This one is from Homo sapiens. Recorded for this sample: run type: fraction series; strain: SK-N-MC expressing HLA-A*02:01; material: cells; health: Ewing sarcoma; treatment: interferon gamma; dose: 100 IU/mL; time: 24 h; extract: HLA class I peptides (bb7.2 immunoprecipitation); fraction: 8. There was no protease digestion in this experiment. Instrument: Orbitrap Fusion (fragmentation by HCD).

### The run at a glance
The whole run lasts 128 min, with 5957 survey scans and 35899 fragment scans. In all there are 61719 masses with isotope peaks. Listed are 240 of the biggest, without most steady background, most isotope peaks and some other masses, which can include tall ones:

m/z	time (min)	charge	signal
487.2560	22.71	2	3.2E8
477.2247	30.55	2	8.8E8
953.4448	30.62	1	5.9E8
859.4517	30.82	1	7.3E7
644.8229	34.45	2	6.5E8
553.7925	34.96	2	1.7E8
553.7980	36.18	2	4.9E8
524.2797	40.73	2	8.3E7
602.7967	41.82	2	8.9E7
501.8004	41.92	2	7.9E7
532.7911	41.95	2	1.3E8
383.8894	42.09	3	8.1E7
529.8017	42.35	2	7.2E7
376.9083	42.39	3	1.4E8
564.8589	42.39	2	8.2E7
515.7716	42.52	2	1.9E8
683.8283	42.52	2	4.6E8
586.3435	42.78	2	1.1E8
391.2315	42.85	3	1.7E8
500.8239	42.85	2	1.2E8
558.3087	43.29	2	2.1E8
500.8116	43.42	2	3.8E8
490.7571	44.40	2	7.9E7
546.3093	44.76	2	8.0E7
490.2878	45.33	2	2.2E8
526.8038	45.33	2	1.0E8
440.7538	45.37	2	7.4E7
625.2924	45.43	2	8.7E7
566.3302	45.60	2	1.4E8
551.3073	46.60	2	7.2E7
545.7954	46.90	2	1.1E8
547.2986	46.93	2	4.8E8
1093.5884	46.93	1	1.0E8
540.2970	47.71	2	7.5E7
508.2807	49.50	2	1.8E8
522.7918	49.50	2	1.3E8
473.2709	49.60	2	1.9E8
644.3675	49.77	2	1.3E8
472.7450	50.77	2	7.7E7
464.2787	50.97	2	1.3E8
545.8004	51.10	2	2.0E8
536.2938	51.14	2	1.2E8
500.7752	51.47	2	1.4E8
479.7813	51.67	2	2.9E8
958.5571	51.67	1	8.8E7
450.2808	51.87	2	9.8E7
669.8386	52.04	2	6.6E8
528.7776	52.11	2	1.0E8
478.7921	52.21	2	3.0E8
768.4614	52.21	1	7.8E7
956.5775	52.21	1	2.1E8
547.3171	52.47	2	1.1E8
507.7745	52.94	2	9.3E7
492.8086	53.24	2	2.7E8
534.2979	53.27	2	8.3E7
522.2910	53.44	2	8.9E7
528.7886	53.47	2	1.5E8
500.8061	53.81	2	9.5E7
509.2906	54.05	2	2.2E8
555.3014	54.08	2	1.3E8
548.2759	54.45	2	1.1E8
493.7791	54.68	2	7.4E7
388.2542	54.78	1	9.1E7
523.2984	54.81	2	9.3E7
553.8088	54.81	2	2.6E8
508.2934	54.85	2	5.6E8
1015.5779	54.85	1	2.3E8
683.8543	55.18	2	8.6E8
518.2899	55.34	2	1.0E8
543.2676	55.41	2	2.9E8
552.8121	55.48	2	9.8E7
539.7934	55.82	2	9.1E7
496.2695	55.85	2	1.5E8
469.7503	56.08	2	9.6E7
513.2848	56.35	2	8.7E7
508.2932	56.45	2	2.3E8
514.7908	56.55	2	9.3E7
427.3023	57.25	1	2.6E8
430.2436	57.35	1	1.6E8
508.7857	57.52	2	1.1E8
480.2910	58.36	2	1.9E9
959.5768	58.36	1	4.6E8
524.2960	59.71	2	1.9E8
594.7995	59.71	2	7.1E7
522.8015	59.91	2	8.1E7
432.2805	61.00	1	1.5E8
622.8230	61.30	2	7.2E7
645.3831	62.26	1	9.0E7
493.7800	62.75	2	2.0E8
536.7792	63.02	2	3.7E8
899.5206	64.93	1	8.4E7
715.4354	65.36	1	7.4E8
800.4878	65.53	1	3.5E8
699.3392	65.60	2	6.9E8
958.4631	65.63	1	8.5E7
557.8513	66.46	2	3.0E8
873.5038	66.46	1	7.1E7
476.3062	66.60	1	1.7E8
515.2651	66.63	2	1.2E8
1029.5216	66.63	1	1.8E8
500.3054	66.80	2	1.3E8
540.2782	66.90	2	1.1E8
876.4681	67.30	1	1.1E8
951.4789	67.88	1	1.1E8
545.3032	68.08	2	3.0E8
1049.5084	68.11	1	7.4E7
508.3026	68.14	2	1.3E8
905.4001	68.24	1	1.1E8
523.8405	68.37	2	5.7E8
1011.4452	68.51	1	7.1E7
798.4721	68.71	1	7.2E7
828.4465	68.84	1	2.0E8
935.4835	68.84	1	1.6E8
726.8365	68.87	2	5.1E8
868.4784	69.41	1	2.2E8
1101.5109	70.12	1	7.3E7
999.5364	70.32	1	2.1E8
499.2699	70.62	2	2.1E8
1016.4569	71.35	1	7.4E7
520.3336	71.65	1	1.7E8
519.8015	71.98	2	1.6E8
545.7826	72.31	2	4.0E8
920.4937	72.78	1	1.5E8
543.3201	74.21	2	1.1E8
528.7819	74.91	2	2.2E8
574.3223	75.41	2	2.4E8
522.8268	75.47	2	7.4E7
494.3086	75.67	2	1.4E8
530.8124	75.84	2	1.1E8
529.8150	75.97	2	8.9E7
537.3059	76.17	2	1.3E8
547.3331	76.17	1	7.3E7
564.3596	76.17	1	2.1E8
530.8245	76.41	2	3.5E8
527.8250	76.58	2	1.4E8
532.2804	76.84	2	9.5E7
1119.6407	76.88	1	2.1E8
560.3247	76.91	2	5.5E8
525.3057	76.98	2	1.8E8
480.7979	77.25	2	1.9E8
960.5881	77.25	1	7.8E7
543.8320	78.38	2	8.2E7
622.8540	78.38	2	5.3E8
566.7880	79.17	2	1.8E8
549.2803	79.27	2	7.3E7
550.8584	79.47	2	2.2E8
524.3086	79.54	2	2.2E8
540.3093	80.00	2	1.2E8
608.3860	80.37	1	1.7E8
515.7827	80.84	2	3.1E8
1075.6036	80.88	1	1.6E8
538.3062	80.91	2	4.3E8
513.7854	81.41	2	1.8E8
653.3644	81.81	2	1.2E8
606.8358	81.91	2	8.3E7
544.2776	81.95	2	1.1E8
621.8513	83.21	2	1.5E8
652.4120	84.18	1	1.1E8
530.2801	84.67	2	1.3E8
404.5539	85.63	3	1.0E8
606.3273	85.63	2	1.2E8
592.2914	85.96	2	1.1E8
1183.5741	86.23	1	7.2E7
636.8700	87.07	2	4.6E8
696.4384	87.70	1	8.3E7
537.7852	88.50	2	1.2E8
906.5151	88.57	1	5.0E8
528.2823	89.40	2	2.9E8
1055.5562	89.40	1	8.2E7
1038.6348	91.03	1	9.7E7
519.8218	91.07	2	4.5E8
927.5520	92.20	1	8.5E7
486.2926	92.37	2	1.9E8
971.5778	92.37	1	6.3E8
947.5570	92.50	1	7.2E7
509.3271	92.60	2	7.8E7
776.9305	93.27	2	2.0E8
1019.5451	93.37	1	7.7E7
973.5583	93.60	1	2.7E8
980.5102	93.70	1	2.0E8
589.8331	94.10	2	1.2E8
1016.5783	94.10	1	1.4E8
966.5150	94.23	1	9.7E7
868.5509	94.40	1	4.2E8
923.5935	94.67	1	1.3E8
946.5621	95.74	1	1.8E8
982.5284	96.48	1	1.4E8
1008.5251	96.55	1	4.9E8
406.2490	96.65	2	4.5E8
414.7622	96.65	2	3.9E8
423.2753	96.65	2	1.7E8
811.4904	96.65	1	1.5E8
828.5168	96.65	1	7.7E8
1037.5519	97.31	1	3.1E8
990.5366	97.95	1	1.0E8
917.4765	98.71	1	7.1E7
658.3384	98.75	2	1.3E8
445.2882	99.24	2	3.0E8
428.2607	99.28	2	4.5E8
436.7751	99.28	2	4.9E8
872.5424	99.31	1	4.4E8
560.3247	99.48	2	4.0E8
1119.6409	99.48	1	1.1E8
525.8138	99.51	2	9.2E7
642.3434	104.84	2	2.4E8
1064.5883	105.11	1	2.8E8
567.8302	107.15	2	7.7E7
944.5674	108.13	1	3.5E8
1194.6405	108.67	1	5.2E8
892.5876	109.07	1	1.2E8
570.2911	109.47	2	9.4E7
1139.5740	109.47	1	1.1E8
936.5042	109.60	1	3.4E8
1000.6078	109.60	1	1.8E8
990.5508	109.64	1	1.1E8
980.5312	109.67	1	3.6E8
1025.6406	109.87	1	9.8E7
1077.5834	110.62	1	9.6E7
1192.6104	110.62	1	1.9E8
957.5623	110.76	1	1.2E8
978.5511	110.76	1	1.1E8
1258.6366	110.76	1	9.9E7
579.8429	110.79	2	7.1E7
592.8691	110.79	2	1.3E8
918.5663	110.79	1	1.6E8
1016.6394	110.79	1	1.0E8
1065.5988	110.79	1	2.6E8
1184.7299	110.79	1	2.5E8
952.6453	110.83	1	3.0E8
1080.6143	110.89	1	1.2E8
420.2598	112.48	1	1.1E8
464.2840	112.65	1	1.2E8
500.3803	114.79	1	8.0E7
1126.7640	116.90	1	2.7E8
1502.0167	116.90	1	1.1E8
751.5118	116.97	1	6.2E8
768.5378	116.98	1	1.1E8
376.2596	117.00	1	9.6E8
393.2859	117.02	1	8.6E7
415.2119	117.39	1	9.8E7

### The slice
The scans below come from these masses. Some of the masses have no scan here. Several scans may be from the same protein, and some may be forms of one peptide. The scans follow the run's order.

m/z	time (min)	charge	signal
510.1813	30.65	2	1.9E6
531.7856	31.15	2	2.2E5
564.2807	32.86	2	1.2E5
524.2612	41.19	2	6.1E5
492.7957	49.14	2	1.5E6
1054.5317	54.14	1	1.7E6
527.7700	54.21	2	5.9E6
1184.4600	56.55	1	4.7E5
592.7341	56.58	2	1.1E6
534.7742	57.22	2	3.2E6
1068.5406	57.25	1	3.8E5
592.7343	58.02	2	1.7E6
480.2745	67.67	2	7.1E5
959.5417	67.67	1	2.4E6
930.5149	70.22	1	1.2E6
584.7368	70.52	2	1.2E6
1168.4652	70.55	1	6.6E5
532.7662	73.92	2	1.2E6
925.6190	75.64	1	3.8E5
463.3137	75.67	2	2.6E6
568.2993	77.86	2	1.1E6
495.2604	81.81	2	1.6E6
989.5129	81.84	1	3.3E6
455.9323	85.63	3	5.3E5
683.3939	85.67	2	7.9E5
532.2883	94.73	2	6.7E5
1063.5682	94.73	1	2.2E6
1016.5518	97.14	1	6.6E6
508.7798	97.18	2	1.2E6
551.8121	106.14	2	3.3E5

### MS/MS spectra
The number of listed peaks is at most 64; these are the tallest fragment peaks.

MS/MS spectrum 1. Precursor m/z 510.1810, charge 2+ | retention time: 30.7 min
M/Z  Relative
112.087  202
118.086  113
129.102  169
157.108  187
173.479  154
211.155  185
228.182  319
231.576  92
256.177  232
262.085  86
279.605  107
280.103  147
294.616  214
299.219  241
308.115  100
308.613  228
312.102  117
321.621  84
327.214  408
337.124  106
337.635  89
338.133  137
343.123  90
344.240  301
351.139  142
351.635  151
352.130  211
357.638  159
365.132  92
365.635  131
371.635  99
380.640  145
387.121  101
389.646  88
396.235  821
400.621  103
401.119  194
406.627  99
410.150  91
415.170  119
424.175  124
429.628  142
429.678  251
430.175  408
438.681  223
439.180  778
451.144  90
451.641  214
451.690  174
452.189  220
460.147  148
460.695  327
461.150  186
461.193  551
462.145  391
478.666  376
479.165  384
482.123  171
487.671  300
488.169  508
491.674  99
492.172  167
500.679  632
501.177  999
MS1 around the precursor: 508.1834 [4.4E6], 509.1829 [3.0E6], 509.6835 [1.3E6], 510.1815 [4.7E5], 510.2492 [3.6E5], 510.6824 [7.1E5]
Matched peaks: no ion series assigned
Matches: unknown

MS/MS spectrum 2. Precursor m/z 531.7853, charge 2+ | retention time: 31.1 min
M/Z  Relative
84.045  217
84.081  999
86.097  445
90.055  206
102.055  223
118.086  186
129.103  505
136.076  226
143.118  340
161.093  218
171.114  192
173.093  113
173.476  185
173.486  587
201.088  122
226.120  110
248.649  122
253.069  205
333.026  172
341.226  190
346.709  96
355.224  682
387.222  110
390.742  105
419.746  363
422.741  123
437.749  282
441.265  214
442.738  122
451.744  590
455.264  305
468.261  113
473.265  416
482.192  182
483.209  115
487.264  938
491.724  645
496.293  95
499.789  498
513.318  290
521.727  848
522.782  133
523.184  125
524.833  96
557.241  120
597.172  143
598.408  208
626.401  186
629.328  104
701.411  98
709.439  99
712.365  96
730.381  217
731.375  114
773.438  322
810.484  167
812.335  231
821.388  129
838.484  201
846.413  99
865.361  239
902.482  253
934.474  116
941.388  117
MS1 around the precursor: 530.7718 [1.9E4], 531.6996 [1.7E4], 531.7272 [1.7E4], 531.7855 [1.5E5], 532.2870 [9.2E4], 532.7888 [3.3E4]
Matched peaks: 84.081 is imm. K-17 | 487.264 is b8^2 | 451.744 is b7^2 | 499.789 is precursor-64^2 | 86.097 is imm. L/I | 773.438 is b6 | 513.318 is b4 | 902.482 is b7 | 102.055 is imm. E | 161.093 is y2 | 84.045 is imm. E-18 | 598.408 is a5 | 90.055 is y1 | 838.484 is b7-64 | 626.401 is b5 | 522.782 is precursor-18^2 | 821.388 is y7 | 248.649 is b4-17^2 | 442.738 is b7-18^2 | 934.474 is y8 | 387.222 is b6^2 | 709.439 is b6-64 | 496.293 is b4-17
Matches:
#1 KLRDLM(+15.99)EAA	99%

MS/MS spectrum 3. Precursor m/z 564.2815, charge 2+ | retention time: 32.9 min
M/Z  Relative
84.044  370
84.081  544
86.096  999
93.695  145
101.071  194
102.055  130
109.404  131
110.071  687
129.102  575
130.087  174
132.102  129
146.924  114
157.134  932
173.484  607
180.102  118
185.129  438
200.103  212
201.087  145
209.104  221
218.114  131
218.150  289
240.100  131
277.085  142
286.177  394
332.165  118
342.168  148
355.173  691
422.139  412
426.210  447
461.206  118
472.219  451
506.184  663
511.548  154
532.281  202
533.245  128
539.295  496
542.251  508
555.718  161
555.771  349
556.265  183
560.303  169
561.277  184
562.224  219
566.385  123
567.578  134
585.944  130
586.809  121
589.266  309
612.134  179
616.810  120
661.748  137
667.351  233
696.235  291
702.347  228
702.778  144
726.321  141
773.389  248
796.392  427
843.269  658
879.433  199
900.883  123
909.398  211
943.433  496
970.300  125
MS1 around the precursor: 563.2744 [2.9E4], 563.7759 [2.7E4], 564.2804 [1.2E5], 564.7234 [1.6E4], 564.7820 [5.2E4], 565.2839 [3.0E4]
Matched peaks: 86.096 is imm. L/I | 157.134 is a2 | 355.173 is y3 | 110.071 is imm. H | 943.433 is y8 | 539.295 is y5 | 472.219 is y8^2 | 426.210 is y4 | 185.129 is b2 | 796.392 is y7 | 84.044 is imm. E-18 | 555.771 is precursor-17^2 | 589.266 is b5 | 773.389 is b7 | 667.351 is y6 | 702.347 is b6 | 209.104 is internal AH | 200.103 is y2-18 | 532.281 is precursor-64^2 | 879.433 is y8-64 | 101.071 is imm. Q | 201.087 is y2-17 | 277.085 is internal M(+15.99)E | 218.114 is y2 | 102.055 is imm. E | 332.165 is b3 | 461.206 is b4
Matches:
#1 ALM(+15.99)EQIAHQA	99%

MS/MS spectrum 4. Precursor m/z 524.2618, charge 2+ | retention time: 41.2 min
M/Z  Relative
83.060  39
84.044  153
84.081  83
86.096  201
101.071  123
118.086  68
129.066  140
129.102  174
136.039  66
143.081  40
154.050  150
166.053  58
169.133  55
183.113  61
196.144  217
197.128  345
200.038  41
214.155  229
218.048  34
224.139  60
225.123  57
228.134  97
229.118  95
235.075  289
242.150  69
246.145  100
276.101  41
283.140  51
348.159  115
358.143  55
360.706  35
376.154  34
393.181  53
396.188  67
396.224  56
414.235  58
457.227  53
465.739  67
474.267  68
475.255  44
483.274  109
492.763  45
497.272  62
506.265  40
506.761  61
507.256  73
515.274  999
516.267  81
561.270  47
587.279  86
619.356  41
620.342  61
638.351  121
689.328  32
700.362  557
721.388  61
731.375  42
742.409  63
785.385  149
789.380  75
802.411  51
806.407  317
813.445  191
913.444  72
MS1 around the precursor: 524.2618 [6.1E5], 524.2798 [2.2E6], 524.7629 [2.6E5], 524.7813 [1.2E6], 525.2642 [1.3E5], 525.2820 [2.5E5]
Matched peaks: 700.362 is y6 | 235.075 is b2 | 86.096 is imm. L/I | 813.445 is y7 | 84.044 is imm. E-18 | 348.159 is b3 | 474.267 is y4
Matches:
#1 SM(+15.99)LPEGERL	90%
Looks chimeric with: QIGDKIM(+15.99)QV (2+, m/z 524.28): 118.086 is y1 | 242.150 is b2 | 246.145 is y2 | 393.181 is y3 | 506.265 is y4 | 802.411 is b7 | 806.407 is y7

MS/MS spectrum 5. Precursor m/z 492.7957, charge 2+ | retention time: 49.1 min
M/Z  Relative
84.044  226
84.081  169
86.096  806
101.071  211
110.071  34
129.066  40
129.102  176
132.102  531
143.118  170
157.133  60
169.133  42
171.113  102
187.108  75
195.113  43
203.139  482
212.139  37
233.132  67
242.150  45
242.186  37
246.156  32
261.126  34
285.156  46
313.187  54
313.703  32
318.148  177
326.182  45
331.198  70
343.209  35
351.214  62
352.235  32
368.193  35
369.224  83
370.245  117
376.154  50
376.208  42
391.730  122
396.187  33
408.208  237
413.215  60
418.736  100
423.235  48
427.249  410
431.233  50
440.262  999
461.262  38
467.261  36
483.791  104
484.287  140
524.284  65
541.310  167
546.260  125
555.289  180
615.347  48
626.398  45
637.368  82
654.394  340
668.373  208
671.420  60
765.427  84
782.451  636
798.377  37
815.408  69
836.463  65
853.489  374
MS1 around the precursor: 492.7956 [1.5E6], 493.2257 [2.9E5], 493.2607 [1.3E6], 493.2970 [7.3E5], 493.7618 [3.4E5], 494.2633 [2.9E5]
Matched peaks: 86.096 is imm. L/I | 782.451 is b7 | 132.102 is y1 | 203.139 is y2 | 427.249 is b8^2 | 853.489 is b8 | 654.394 is b6 | 84.044 is imm. Q-17 | 101.071 is imm. Q | 143.118 is internal GL-28 | 84.081 is imm. K-17 | 541.310 is b5 | 484.287 is b4 | 391.730 is b7^2 | 370.245 is b3 | 483.791 is precursor-18^2 | 171.113 is internal GL | 418.736 is b8-17^2 | 765.427 is b7-17 | 637.368 is b6-17 | 331.198 is y3 | 524.284 is b5-17 | 836.463 is b8-17 | 413.215 is internal LQNG | 313.187 is y3-18 | 615.347 is y6 | 285.156 is internal NGL | 626.398 is a6 | 242.150 is internal LQ | 242.186 is b2 | 467.261 is b4-17 | 352.235 is b3-18
Matches:
#1 KLQNGLQAL	99%

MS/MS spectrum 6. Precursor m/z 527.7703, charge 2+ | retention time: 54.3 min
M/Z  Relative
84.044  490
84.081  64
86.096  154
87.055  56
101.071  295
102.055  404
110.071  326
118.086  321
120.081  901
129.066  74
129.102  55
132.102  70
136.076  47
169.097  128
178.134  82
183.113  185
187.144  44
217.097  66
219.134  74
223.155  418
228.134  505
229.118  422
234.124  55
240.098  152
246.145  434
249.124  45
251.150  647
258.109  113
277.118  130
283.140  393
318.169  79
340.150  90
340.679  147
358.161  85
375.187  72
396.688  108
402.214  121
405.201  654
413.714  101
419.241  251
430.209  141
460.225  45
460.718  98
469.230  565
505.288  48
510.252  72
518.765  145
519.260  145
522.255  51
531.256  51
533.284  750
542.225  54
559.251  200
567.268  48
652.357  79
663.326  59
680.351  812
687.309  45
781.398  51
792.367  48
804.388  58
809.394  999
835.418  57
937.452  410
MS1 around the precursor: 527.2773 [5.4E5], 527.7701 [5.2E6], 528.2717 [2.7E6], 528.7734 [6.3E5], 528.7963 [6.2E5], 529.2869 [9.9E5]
Matched peaks: 809.394 is b7 | 120.081 is imm. F | 680.351 is b6 | 533.284 is b5 | 405.201 is b7^2 | 251.150 is b2 | 469.230 is b8^2 | 228.134 is y2-18 | 84.044 is imm. E-18 | 246.145 is y2 | 229.118 is y2-17 | 223.155 is a2 | 937.452 is b8 | 102.055 is imm. E | 283.140 is internal PAN | 110.071 is imm. H | 118.086 is y1 | 101.071 is imm. Q | 419.241 is b4 | 559.251 is internal PANFE | 86.096 is imm. L/I | 240.098 is internal EQ-18 | 340.679 is b6^2 | 519.260 is precursor-17^2 | 518.765 is precursor-18^2 | 430.209 is internal PANF | 277.118 is internal FE | 169.097 is internal PA | 258.109 is internal EQ | 396.688 is b7-17^2 | 460.718 is b8-17^2 | 358.161 is y3-17 | 652.357 is a6 | 375.187 is y3 | 663.326 is b6-17 | 804.388 is y7 | 87.055 is imm. N | 781.398 is a7 | 522.255 is y4 | 792.367 is b7-17 | 505.288 is a5 | 249.124 is internal FE-28 | 687.309 is internal PANFEQ | 460.225 is b8-18^2
Matches:
#1 HLPANFEQV	99%

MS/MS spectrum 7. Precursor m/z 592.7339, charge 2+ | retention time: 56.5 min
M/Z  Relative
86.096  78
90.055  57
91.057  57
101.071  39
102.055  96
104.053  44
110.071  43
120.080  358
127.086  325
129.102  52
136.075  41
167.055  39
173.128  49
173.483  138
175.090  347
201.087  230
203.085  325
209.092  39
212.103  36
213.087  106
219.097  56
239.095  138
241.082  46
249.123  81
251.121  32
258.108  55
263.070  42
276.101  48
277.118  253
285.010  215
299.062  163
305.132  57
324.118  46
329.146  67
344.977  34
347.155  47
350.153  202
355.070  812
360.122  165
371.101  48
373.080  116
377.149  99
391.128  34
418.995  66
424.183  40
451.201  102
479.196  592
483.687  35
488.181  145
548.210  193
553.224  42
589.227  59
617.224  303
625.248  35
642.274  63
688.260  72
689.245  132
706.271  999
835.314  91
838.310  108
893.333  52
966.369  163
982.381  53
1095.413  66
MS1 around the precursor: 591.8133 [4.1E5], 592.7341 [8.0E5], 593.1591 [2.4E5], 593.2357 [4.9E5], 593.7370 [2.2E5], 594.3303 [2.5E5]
Matched peaks: 706.271 is y6 | 479.196 is b4 | 120.080 is imm. F | 175.090 is a2 | 203.085 is b2 | 617.224 is internal PDM(+15.99)QE | 277.118 is internal FE | 201.087 is y2-18 | 350.153 is b3 | 360.122 is internal PDM(+15.99) | 966.369 is b8 | 488.181 is internal PDM(+15.99)Q | 689.245 is y6-17 | 838.310 is b7 | 213.087 is internal PD | 451.201 is a4 | 102.055 is imm. E | 835.314 is y7 | 249.123 is internal FE-28 | 688.260 is y6-18 | 329.146 is y3-18 | 1095.413 is b9 | 642.274 is y6-64 | 90.055 is y1 | 219.097 is y2 | 258.108 is internal QE | 982.381 is y8 | 276.101 is internal M(+15.99)Q | 347.155 is y3 | 104.053 is imm. M | 263.070 is internal DM(+15.99) | 101.071 is imm. Q | 391.128 is internal DM(+15.99)Q
Matches:
#1 AMFEPDM(+15.99)QEA	99%

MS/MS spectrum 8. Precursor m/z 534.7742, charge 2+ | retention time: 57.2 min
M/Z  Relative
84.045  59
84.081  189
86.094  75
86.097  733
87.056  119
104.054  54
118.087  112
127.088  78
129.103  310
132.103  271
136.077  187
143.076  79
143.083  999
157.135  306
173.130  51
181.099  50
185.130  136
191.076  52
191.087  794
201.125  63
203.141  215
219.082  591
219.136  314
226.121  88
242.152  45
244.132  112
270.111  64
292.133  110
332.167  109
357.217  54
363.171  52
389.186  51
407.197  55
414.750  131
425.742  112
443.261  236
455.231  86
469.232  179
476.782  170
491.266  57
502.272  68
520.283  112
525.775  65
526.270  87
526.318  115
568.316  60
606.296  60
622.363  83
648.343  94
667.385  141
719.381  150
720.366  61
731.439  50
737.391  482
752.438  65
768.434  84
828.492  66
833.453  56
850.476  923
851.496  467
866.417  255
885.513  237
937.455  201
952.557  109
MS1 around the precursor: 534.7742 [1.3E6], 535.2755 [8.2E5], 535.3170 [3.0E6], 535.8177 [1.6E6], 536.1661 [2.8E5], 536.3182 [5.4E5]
Matched peaks: 850.476 is y7 | 191.087 is a2 | 86.097 is imm. L/I | 219.082 is b2 | 737.391 is y6 | 132.103 is y1 | 866.417 is b7 | 203.141 is y2 | 937.455 is b8 | 84.081 is imm. K-17 | 136.077 is imm. Y | 469.232 is b8^2 | 719.381 is y6-18 | 520.283 is internal IDKY | 425.742 is y7^2 | 244.132 is internal DK | 292.133 is internal YQ | 332.167 is b3 | 526.270 is precursor-17^2 | 622.363 is y5 | 525.775 is precursor-18^2 | 720.366 is y6-17 | 84.045 is imm. Q-17 | 491.266 is y8^2 | 833.453 is y7-17 | 407.197 is internal DKY | 104.054 is imm. M | 357.217 is internal IDK | 363.171 is internal YQA
Matches:
#1 SMIDKYQAL	99%
Looks chimeric with: ALGPDGKLVTV (2+, m/z 535.32): 118.087 is y1 | 185.130 is b2 | 219.136 is y2 | 242.152 is b3 | 731.439 is y7 | 752.438 is b8 | 828.492 is y8 | 885.513 is y9 | 952.557 is b10

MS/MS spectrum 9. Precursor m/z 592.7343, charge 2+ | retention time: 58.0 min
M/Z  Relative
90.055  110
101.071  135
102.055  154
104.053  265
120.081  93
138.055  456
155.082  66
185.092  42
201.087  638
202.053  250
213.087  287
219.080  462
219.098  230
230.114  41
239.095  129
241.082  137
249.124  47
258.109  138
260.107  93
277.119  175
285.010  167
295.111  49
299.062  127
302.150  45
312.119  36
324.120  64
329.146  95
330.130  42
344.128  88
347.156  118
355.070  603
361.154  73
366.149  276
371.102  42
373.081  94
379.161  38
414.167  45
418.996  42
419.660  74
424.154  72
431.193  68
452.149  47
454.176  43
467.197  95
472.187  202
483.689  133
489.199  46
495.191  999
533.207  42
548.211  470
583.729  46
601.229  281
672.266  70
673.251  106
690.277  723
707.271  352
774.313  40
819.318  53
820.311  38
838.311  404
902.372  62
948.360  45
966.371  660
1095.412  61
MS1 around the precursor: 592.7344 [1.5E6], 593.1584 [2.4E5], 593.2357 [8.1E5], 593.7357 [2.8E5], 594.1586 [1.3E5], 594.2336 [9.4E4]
The same precursor as scan 7. A modification may sit on another residue here, which would move the fragments between the two sites. Recurring here: scan 7's b7, b8, b9, y1, y2 and y3.
Matched peaks: 495.191 is b4 | 690.277 is y6 | 966.371 is b8 | 201.087 is y2-18 | 219.080 is b2 | 838.311 is b7 | 707.271 is b6 | 213.087 is internal PD | 601.229 is internal PDMQE | 366.149 is b3 | 104.053 is imm. M | 219.098 is y2 | 472.187 is internal PDMQ | 277.119 is internal FE | 102.055 is imm. E | 258.109 is internal QE | 101.071 is imm. Q | 347.156 is y3 | 90.055 is y1 | 673.251 is y6-17 | 467.197 is a4 | 329.146 is y3-18 | 120.081 is imm. F | 260.107 is internal MQ | 344.128 is internal PDM | 424.154 is internal M(+15.99)FE | 672.266 is y6-18 | 431.193 is b4-64 | 155.082 is b2-64 | 902.372 is b8-64 | 1095.412 is b9 | 819.318 is y7 | 295.111 is internal M(+15.99)F | 249.124 is internal FE-28 | 489.199 is internal FEPD | 583.729 is precursor-18^2 | 302.150 is b3-64 | 948.360 is b8-18 | 185.092 is internal PD-28 | 330.130 is y3-17 | 230.114 is internal QE-28 | 774.313 is b7-64
Matches:
#1 AM(+15.99)FEPDMQEA	99%

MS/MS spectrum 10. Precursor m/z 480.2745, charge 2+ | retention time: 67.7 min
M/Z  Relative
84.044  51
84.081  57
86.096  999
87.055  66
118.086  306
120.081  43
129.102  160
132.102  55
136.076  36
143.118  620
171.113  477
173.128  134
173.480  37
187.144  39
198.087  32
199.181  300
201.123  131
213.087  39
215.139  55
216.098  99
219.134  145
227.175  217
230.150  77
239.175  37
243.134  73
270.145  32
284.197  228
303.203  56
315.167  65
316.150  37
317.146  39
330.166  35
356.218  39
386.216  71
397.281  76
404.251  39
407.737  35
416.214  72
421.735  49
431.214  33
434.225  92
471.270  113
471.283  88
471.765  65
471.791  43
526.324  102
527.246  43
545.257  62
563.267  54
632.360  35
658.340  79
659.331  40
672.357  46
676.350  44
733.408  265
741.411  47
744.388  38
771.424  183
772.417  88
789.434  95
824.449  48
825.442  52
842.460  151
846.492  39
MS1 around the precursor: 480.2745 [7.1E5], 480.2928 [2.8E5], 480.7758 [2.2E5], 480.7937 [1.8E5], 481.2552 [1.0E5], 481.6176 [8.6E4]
Matched peaks: 86.096 is imm. L/I | 143.118 is a2 | 171.113 is b2 | 118.086 is y1 | 284.197 is b3 | 771.424 is y7-18 | 842.460 is b8 | 219.134 is y2 | 201.123 is y2-18 | 471.270 is precursor-18^2 | 526.324 is b5 | 216.098 is internal TN | 789.434 is y7 | 434.225 is y4 | 658.340 is y6-18 | 397.281 is b4 | 243.134 is internal LE | 416.214 is y4-18 | 87.055 is imm. N | 315.167 is y3-18 | 471.765 is precursor-17^2 | 545.257 is y5-18 | 215.139 is internal LE-28 | 563.267 is y5 | 825.442 is b8-17 | 84.044 is imm. E-18 | 824.449 is b8-18 | 741.411 is b7 | 676.350 is y6 | 659.331 is y6-17 | 317.146 is internal TNT | 356.218 is internal LLE | 316.150 is y3-17 | 198.087 is internal TN-18
Matches:
#1 AVLLETNTV	99%
Looks chimeric with: ILTDITKGV (2+, m/z 480.29): 227.175 is b2 | 303.203 is y3 | 404.251 is y4 | 632.360 is y6 | 733.408 is y7 | 846.492 is y8

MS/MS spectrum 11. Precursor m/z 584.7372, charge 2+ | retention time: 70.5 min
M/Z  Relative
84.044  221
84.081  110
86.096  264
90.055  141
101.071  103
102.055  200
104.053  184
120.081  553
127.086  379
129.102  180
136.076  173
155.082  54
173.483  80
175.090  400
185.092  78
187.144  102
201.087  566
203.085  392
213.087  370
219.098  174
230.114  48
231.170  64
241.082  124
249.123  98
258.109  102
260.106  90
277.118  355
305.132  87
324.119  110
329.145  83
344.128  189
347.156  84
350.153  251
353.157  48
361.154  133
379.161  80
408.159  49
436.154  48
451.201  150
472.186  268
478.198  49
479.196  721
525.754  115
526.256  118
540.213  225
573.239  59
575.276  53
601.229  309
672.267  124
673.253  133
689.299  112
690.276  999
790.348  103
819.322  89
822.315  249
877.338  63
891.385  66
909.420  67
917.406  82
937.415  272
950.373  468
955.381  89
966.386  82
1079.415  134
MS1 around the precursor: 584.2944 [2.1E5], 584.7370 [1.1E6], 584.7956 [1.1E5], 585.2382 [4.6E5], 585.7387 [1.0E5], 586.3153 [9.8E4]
Compared with scan 7, the neutral mass is about 15.99 Da lighter. Recurring here: scan 7's b2, b3, b4, y1, y2 and y3. Moved by the same mass: scan 7's b7 to 822.315, b8 to 950.373, b9 to 1079.415, y6 to 690.276, y7 to 819.322.
Matched peaks: 690.276 is y6 | 479.196 is b4 | 201.087 is y2-18 | 120.081 is imm. F | 950.373 is b8 | 175.090 is a2 | 203.085 is b2 | 213.087 is internal PD | 277.118 is internal FE | 601.229 is internal PDMQE | 472.186 is internal PDMQ | 350.153 is b3 | 822.315 is b7 | 84.044 is imm. E-18 | 102.055 is imm. E | 344.128 is internal PDM | 104.053 is imm. M | 219.098 is y2 | 451.201 is a4 | 90.055 is y1 | 1079.415 is b9 | 672.267 is y6-18 | 101.071 is imm. Q | 258.109 is internal QE | 249.123 is internal FE-28 | 260.106 is internal MQ | 819.322 is y7 | 347.156 is y3 | 329.145 is y3-18 | 966.386 is y8 | 185.092 is internal PD-28 | 408.159 is internal MFE | 478.198 is y4 | 230.114 is internal QE-28
Matches:
#1 AMFEPDMQEA	99%

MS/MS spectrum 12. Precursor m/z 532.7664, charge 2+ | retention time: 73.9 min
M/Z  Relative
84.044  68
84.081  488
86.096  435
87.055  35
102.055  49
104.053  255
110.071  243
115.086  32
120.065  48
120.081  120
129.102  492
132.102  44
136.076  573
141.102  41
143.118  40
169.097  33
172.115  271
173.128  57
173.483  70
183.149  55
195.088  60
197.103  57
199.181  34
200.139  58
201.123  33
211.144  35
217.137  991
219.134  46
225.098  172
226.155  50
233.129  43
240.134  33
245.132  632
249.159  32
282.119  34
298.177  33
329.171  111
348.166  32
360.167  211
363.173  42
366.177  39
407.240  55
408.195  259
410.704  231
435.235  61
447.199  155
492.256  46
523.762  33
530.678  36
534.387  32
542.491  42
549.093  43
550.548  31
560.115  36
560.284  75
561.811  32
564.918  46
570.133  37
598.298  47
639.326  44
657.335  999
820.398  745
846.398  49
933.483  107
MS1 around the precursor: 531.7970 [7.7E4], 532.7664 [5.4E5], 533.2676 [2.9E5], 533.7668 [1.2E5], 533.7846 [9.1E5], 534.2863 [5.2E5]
Matched peaks: 657.335 is y6 | 217.137 is a2 | 820.398 is y7 | 245.132 is b2 | 136.076 is imm. Y | 86.096 is imm. L/I | 408.195 is b3 | 104.053 is imm. M | 110.071 is imm. H | 410.704 is y7^2 | 360.167 is y3 | 225.098 is internal SH | 447.199 is y4 | 120.081 is imm. F | 329.171 is y6^2 | 933.483 is y8 | 560.284 is y5 | 435.235 is internal PLSH | 195.088 is internal HG | 173.128 is internal LS-28 | 197.103 is internal SH-28 | 183.149 is internal PL-28 | 492.256 is internal PLSHG | 639.326 is y6-18 | 211.144 is internal PL | 282.119 is internal SHG | 298.177 is internal PLS | 523.762 is precursor-18^2 | 201.123 is internal LS
Matches:
#1 MLYPLSHGF	99%

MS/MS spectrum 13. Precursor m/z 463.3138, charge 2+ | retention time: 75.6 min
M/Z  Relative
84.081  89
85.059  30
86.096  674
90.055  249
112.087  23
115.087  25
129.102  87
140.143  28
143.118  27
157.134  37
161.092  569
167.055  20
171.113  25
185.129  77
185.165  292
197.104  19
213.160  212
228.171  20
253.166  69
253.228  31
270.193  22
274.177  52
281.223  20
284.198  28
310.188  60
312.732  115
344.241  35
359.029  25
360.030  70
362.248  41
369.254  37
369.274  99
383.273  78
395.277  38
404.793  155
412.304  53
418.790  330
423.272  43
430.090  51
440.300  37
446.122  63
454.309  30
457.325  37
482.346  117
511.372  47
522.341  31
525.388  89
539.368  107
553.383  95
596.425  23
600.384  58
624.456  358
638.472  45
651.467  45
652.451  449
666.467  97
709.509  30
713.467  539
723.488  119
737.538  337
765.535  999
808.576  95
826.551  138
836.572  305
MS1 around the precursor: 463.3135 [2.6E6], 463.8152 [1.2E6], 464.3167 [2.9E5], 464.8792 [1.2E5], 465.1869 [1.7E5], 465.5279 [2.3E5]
Matched peaks: 765.535 is b7 | 86.096 is imm. L/I | 161.092 is y2 | 713.467 is y7 | 652.451 is b6 | 624.456 is a6 | 737.538 is a7 | 418.790 is b8^2 | 836.572 is b8 | 185.165 is a2 | 90.055 is y1 | 213.160 is b2 | 826.551 is y8 | 482.346 is b4 | 539.368 is b5 | 808.576 is a8 | 383.273 is b7^2 | 185.129 is internal LA | 600.384 is y6 | 274.177 is y3 | 511.372 is a5 | 157.134 is internal LA-28 | 440.300 is internal LLRG | 522.341 is b5-17 | 454.309 is precursor-18^2 | 284.198 is internal GLL | 143.118 is internal GL-28 | 171.113 is internal GL | 112.087 is imm. R-17 | 270.193 is internal LR
Matches:
#1 VLLRGLLAA	99%

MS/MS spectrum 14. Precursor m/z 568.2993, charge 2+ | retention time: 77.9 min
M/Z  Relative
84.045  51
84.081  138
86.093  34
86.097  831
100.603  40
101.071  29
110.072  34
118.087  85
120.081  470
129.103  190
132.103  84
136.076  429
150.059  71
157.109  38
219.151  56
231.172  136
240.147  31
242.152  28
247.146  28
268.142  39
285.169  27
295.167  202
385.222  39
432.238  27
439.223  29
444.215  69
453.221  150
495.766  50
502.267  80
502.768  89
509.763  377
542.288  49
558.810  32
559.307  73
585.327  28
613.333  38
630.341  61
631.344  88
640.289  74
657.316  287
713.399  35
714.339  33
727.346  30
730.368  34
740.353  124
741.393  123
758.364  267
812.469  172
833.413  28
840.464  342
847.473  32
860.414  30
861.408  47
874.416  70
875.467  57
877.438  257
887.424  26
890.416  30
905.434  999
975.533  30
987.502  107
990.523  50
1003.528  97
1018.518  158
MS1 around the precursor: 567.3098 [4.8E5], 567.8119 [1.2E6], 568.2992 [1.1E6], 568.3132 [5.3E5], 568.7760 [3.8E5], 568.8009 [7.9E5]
Matched peaks: 905.434 is b7 | 86.097 is imm. L/I | 120.081 is imm. F | 509.763 is b8^2 | 657.316 is b5 | 758.364 is b6 | 877.438 is a7 | 1018.518 is b8 | 453.221 is b7^2 | 231.172 is y2 | 740.353 is b6-18 | 118.087 is y1 | 640.289 is b5-17 | 444.215 is b7-18^2 | 84.045 is imm. Q-17 | 990.523 is a8 | 542.288 is b4 | 268.142 is b2-17 | 730.368 is a6 | 101.071 is imm. Q | 285.169 is b2 | 887.424 is b7-18
Matches:
#1 RQWADTFIV	99%

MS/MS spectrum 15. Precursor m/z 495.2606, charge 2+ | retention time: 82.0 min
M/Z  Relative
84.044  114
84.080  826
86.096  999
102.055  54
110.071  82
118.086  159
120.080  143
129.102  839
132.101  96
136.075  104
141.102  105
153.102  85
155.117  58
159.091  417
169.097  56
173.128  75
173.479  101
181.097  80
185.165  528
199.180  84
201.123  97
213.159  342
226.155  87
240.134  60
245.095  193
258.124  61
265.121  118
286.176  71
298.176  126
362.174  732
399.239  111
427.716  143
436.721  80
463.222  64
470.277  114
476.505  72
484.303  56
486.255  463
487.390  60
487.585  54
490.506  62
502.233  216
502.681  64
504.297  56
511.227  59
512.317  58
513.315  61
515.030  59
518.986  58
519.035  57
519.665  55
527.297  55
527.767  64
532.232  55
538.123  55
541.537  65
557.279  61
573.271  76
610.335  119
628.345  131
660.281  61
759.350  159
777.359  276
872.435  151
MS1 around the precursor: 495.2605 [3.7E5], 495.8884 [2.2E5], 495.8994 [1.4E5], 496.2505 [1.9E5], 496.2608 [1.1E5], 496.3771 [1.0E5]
Matched peaks: 86.096 is imm. L/I | 362.174 is y3 | 185.165 is a2 | 486.255 is precursor-18^2 | 159.091 is imm. W | 213.159 is b2 | 777.359 is y7 | 502.233 is y5-18 | 245.095 is internal PM(+15.99) | 118.086 is y1 | 759.350 is y7-18 | 872.435 is b8 | 628.345 is b6 | 298.176 is y3-64 | 610.335 is b6-18 | 265.121 is y2 | 470.277 is b4 | 399.239 is b3 | 201.123 is y2-64 | 573.271 is y6-18 | 463.222 is y4 | 258.124 is internal WA | 527.297 is b5
Matches:
#1 VLWAGTPM(+15.99)V	99%

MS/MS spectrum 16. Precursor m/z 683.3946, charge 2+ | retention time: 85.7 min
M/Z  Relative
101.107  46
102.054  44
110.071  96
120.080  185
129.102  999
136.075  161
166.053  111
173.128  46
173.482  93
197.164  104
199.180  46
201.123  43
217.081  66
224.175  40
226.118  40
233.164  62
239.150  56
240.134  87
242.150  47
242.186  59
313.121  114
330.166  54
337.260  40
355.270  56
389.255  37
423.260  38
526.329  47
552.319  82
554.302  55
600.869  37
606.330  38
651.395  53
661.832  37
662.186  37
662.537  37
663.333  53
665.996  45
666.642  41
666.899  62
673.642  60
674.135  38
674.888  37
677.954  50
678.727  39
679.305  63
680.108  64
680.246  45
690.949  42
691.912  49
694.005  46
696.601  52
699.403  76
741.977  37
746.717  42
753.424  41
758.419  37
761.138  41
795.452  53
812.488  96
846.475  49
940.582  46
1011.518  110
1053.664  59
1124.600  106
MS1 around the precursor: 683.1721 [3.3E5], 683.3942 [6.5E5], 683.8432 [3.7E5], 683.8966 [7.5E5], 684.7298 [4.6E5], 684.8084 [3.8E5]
Matched peaks: 120.080 is imm. F | 313.121 is y2 | 166.053 is y1 | 1011.518 is y8 | 1124.600 is y9 | 812.488 is b7 | 242.186 is b2 | 1053.664 is b9 | 355.270 is b3 | 554.302 is y4 | 330.166 is internal ISE | 651.395 is precursor-64^2 | 940.582 is b8 | 101.107 is a1 | 102.054 is imm. E | 224.175 is b2-18 | 337.260 is b3-18 | 600.869 is b10^2 | 389.255 is internal KLF
Matches:
#1 KLISELQKLFM(+15.99)	98%

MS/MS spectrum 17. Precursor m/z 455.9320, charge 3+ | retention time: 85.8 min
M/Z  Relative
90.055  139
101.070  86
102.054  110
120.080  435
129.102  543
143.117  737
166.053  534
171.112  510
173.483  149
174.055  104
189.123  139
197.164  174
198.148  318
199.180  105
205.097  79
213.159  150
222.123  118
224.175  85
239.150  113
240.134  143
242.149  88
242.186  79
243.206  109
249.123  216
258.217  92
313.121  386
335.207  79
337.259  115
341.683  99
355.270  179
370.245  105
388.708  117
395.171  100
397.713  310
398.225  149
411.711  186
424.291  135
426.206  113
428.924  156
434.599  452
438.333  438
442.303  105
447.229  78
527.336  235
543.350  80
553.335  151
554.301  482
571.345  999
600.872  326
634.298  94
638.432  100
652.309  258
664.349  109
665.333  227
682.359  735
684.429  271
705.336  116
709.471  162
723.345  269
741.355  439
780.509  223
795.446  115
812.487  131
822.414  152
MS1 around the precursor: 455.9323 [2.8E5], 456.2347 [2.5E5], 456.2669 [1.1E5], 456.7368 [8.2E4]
The same neutral mass as scan 16, in a different charge state and at about the same time. Recurring here: that scan's b2, b3, b7, b10^2, y1, y2 and y4.
Matched peaks: 571.345 is b5 | 682.359 is y5 | 166.053 is y1 | 554.301 is y4 | 434.599 is precursor-64^3 | 120.080 is imm. F | 313.121 is y2 | 600.872 is b10^2 | 684.429 is b6 | 527.336 is b9^2 | 665.333 is y5-17 | 249.123 is y2-64 | 355.270 is b3 | 553.335 is b5-18 | 398.225 is y6^2 | 424.291 is b4-18 | 812.487 is b7 | 795.446 is y6 | 337.259 is b3-18 | 426.206 is y3 | 102.054 is imm. E | 370.245 is internal LQK | 442.303 is b4 | 341.683 is y5^2 | 242.149 is internal LQ | 101.070 is imm. Q | 224.175 is b2-18 | 543.350 is a5 | 242.186 is b2
Matches:
#1 KLISELQKLFM(+15.99)	99%

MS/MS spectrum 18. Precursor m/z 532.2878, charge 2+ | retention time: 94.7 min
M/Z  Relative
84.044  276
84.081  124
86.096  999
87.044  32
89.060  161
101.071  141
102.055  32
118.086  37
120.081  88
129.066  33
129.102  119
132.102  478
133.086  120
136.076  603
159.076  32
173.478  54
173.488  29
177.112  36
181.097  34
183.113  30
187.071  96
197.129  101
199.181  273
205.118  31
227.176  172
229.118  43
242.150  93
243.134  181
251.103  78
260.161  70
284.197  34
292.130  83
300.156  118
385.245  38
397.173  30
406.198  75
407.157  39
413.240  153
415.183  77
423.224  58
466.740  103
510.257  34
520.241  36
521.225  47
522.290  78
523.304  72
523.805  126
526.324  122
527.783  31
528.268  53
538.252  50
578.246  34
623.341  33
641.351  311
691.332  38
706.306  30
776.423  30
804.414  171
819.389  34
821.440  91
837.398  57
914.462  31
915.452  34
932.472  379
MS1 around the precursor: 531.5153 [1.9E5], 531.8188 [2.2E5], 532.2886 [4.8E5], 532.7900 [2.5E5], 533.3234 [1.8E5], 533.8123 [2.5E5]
Matched peaks: 86.096 is imm. L/I | 136.076 is imm. Y | 132.102 is y1 | 932.472 is b8 | 641.351 is b6 | 84.044 is imm. E-18 | 199.181 is a2 | 243.134 is y2-17 | 227.176 is b2 | 804.414 is b7 | 413.240 is b4 | 101.071 is imm. Q | 526.324 is b5 | 300.156 is internal LGE | 187.071 is internal GE | 242.150 is y2-18 | 292.130 is internal YQ | 415.183 is internal GELD | 406.198 is y3-17 | 260.161 is y2 | 423.224 is y3 | 837.398 is y7 | 538.252 is y4 | 521.225 is y4-17 | 229.118 is internal LD | 407.157 is internal DYQ | 385.245 is a4 | 520.241 is y4-18 | 915.452 is b8-17 | 284.197 is b3 | 819.389 is y7-18 | 623.341 is b6-18 | 102.055 is imm. E | 159.076 is internal GE-28 | 914.462 is b8-18 | 776.423 is a7
Matches:
#1 LLGELDYQL	99%

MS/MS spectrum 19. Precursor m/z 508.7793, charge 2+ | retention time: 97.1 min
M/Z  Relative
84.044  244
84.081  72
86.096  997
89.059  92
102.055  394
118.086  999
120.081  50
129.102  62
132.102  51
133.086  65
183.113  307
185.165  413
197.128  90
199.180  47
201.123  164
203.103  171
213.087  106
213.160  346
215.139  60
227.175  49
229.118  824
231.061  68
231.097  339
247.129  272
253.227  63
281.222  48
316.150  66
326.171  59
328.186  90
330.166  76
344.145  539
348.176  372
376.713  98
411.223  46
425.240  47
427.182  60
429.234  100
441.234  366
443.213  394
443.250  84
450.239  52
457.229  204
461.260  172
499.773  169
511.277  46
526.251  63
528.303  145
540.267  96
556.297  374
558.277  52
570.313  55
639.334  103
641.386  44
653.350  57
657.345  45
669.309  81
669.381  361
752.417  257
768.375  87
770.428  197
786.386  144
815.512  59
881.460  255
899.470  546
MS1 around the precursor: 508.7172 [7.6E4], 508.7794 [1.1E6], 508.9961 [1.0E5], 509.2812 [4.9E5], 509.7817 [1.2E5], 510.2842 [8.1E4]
Matched peaks: 118.086 is y1 | 86.096 is imm. L/I | 229.118 is y2-18 | 899.470 is b8 | 344.145 is internal LDD | 185.165 is a2 | 443.213 is b4 | 102.055 is imm. E | 556.297 is b5 | 348.176 is y3 | 669.381 is b6 | 213.160 is b2 | 231.097 is internal TE | 247.129 is y2 | 752.417 is b7-18 | 881.460 is b8-18 | 84.044 is imm. E-18 | 457.229 is internal LDDI | 770.428 is b7 | 461.260 is y4 | 203.103 is internal TE-28 | 499.773 is precursor-18^2 | 528.303 is a5 | 786.386 is y7-18 | 213.087 is internal TE-18 | 328.186 is b3 | 197.128 is internal LT-18 | 443.250 is y4-18 | 330.166 is y3-18 | 231.061 is internal DD | 215.139 is internal LT | 227.175 is internal IL | 199.180 is internal IL-28 | 641.386 is a6
Matches:
#1 VLDDILTEV	99%

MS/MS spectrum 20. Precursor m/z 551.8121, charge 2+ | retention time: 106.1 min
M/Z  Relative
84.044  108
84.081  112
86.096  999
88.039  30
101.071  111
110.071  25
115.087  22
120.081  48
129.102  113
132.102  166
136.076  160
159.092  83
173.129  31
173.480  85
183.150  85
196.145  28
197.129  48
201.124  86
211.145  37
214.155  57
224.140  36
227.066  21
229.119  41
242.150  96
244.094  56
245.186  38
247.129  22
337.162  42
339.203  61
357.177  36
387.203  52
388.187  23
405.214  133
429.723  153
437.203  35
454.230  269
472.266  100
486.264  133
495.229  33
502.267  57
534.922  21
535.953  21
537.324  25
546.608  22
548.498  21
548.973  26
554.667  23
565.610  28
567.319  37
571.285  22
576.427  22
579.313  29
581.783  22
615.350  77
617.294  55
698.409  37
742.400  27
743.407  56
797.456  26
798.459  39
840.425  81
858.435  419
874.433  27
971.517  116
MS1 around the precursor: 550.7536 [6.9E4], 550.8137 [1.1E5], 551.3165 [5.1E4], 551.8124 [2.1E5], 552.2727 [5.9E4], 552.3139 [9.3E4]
Matched peaks: 86.096 is imm. L/I | 858.435 is b7 | 454.230 is internal PLQD | 132.102 is y1 | 136.076 is imm. Y | 405.214 is b3 | 971.517 is b8 | 101.071 is a1 | 84.044 is imm. Q-17 | 242.150 is b2 | 201.124 is internal DI-28 | 183.150 is internal PL-28 | 840.425 is b7-18 | 615.350 is b5 | 339.203 is internal PLQ | 214.155 is a2 | 502.267 is b4 | 743.407 is b6 | 244.094 is internal QD | 387.203 is b3-18 | 229.119 is internal DI | 245.186 is y2 | 698.409 is y6 | 211.145 is internal PL | 224.140 is b2-18 | 357.177 is internal LQD | 88.039 is imm. D | 388.187 is b3-17
Matches:
#1 QLYPLQDIL	99%

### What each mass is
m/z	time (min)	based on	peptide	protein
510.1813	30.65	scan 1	not assigned	-
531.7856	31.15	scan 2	KLRDLM(+15.99)EAA	MDN1
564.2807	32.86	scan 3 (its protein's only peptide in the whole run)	ALM(+15.99)EQIAHQA	CDC37L1 (rests on one peptide)
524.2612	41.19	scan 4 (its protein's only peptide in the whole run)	SM(+15.99)LPEGERL	BORCS5 (rests on one peptide)
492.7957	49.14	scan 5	KLQNGLQAL	NRDC
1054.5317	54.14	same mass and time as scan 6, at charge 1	HLPANFEQV	RIF1
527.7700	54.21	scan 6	HLPANFEQV	RIF1
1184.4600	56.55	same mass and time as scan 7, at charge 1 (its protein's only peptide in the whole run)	AMFEPDM(+15.99)QEA	AMER1 (rests on one peptide)
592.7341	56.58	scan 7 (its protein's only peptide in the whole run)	AMFEPDM(+15.99)QEA	AMER1 (rests on one peptide)
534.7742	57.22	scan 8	SMIDKYQAL	NRDC
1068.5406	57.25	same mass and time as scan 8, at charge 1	SMIDKYQAL	NRDC
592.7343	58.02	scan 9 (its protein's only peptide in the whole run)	AM(+15.99)FEPDMQEA	AMER1 (rests on one peptide)
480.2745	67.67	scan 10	AVLLETNTV	RIF1
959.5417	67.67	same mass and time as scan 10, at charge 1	AVLLETNTV	RIF1
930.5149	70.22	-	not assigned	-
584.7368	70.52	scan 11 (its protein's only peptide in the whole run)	AMFEPDMQEA	AMER1 (rests on one peptide)
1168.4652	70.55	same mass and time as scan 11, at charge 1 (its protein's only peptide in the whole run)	AMFEPDMQEA	AMER1 (rests on one peptide)
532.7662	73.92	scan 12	MLYPLSHGF	OGT
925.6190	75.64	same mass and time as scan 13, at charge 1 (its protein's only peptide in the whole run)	VLLRGLLAA	INTS5 (rests on one peptide)
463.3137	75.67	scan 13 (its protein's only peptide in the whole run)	VLLRGLLAA	INTS5 (rests on one peptide)
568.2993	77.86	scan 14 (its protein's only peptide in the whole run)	RQWADTFIV	WDR91 (rests on one peptide)
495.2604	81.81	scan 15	VLWAGTPM(+15.99)V	OGT
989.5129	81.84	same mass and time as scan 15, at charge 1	VLWAGTPM(+15.99)V	OGT
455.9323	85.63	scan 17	KLISELQKLFM(+15.99)	RIF1
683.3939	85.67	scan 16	KLISELQKLFM(+15.99)	RIF1
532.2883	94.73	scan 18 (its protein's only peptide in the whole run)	LLGELDYQL	URM1 (rests on one peptide)
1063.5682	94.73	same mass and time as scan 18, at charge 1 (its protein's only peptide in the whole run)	LLGELDYQL	URM1 (rests on one peptide)
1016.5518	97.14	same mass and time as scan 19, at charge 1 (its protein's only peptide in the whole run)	VLDDILTEV	YTHDC1 (rests on one peptide)
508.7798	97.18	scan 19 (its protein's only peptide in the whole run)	VLDDILTEV	YTHDC1 (rests on one peptide)
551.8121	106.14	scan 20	QLYPLQDIL	NRDC

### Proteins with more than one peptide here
- Scans 5, 8 and 20: 3 peptides of Nardilysin (NRDC, O43847). These scans cover residues 117-125, 573-581 and 827-835 of its 1151 residues.
- Scans 6, 10, 16 and 17: 3 peptides of Telomere-associated protein RIF1 (RIF1, Q5UIP0). These scans cover residues 232-242, 352-360 and 1365-1373 of its 2472 residues.
- Scans 12 and 15: 2 peptides of UDP-N-acetylglucosamine--peptide N-acetylglucosaminyltransferase 110 kDa subunit (OGT, O15294). These scans cover residues 511-519 and 936-944 of its 1046 residues.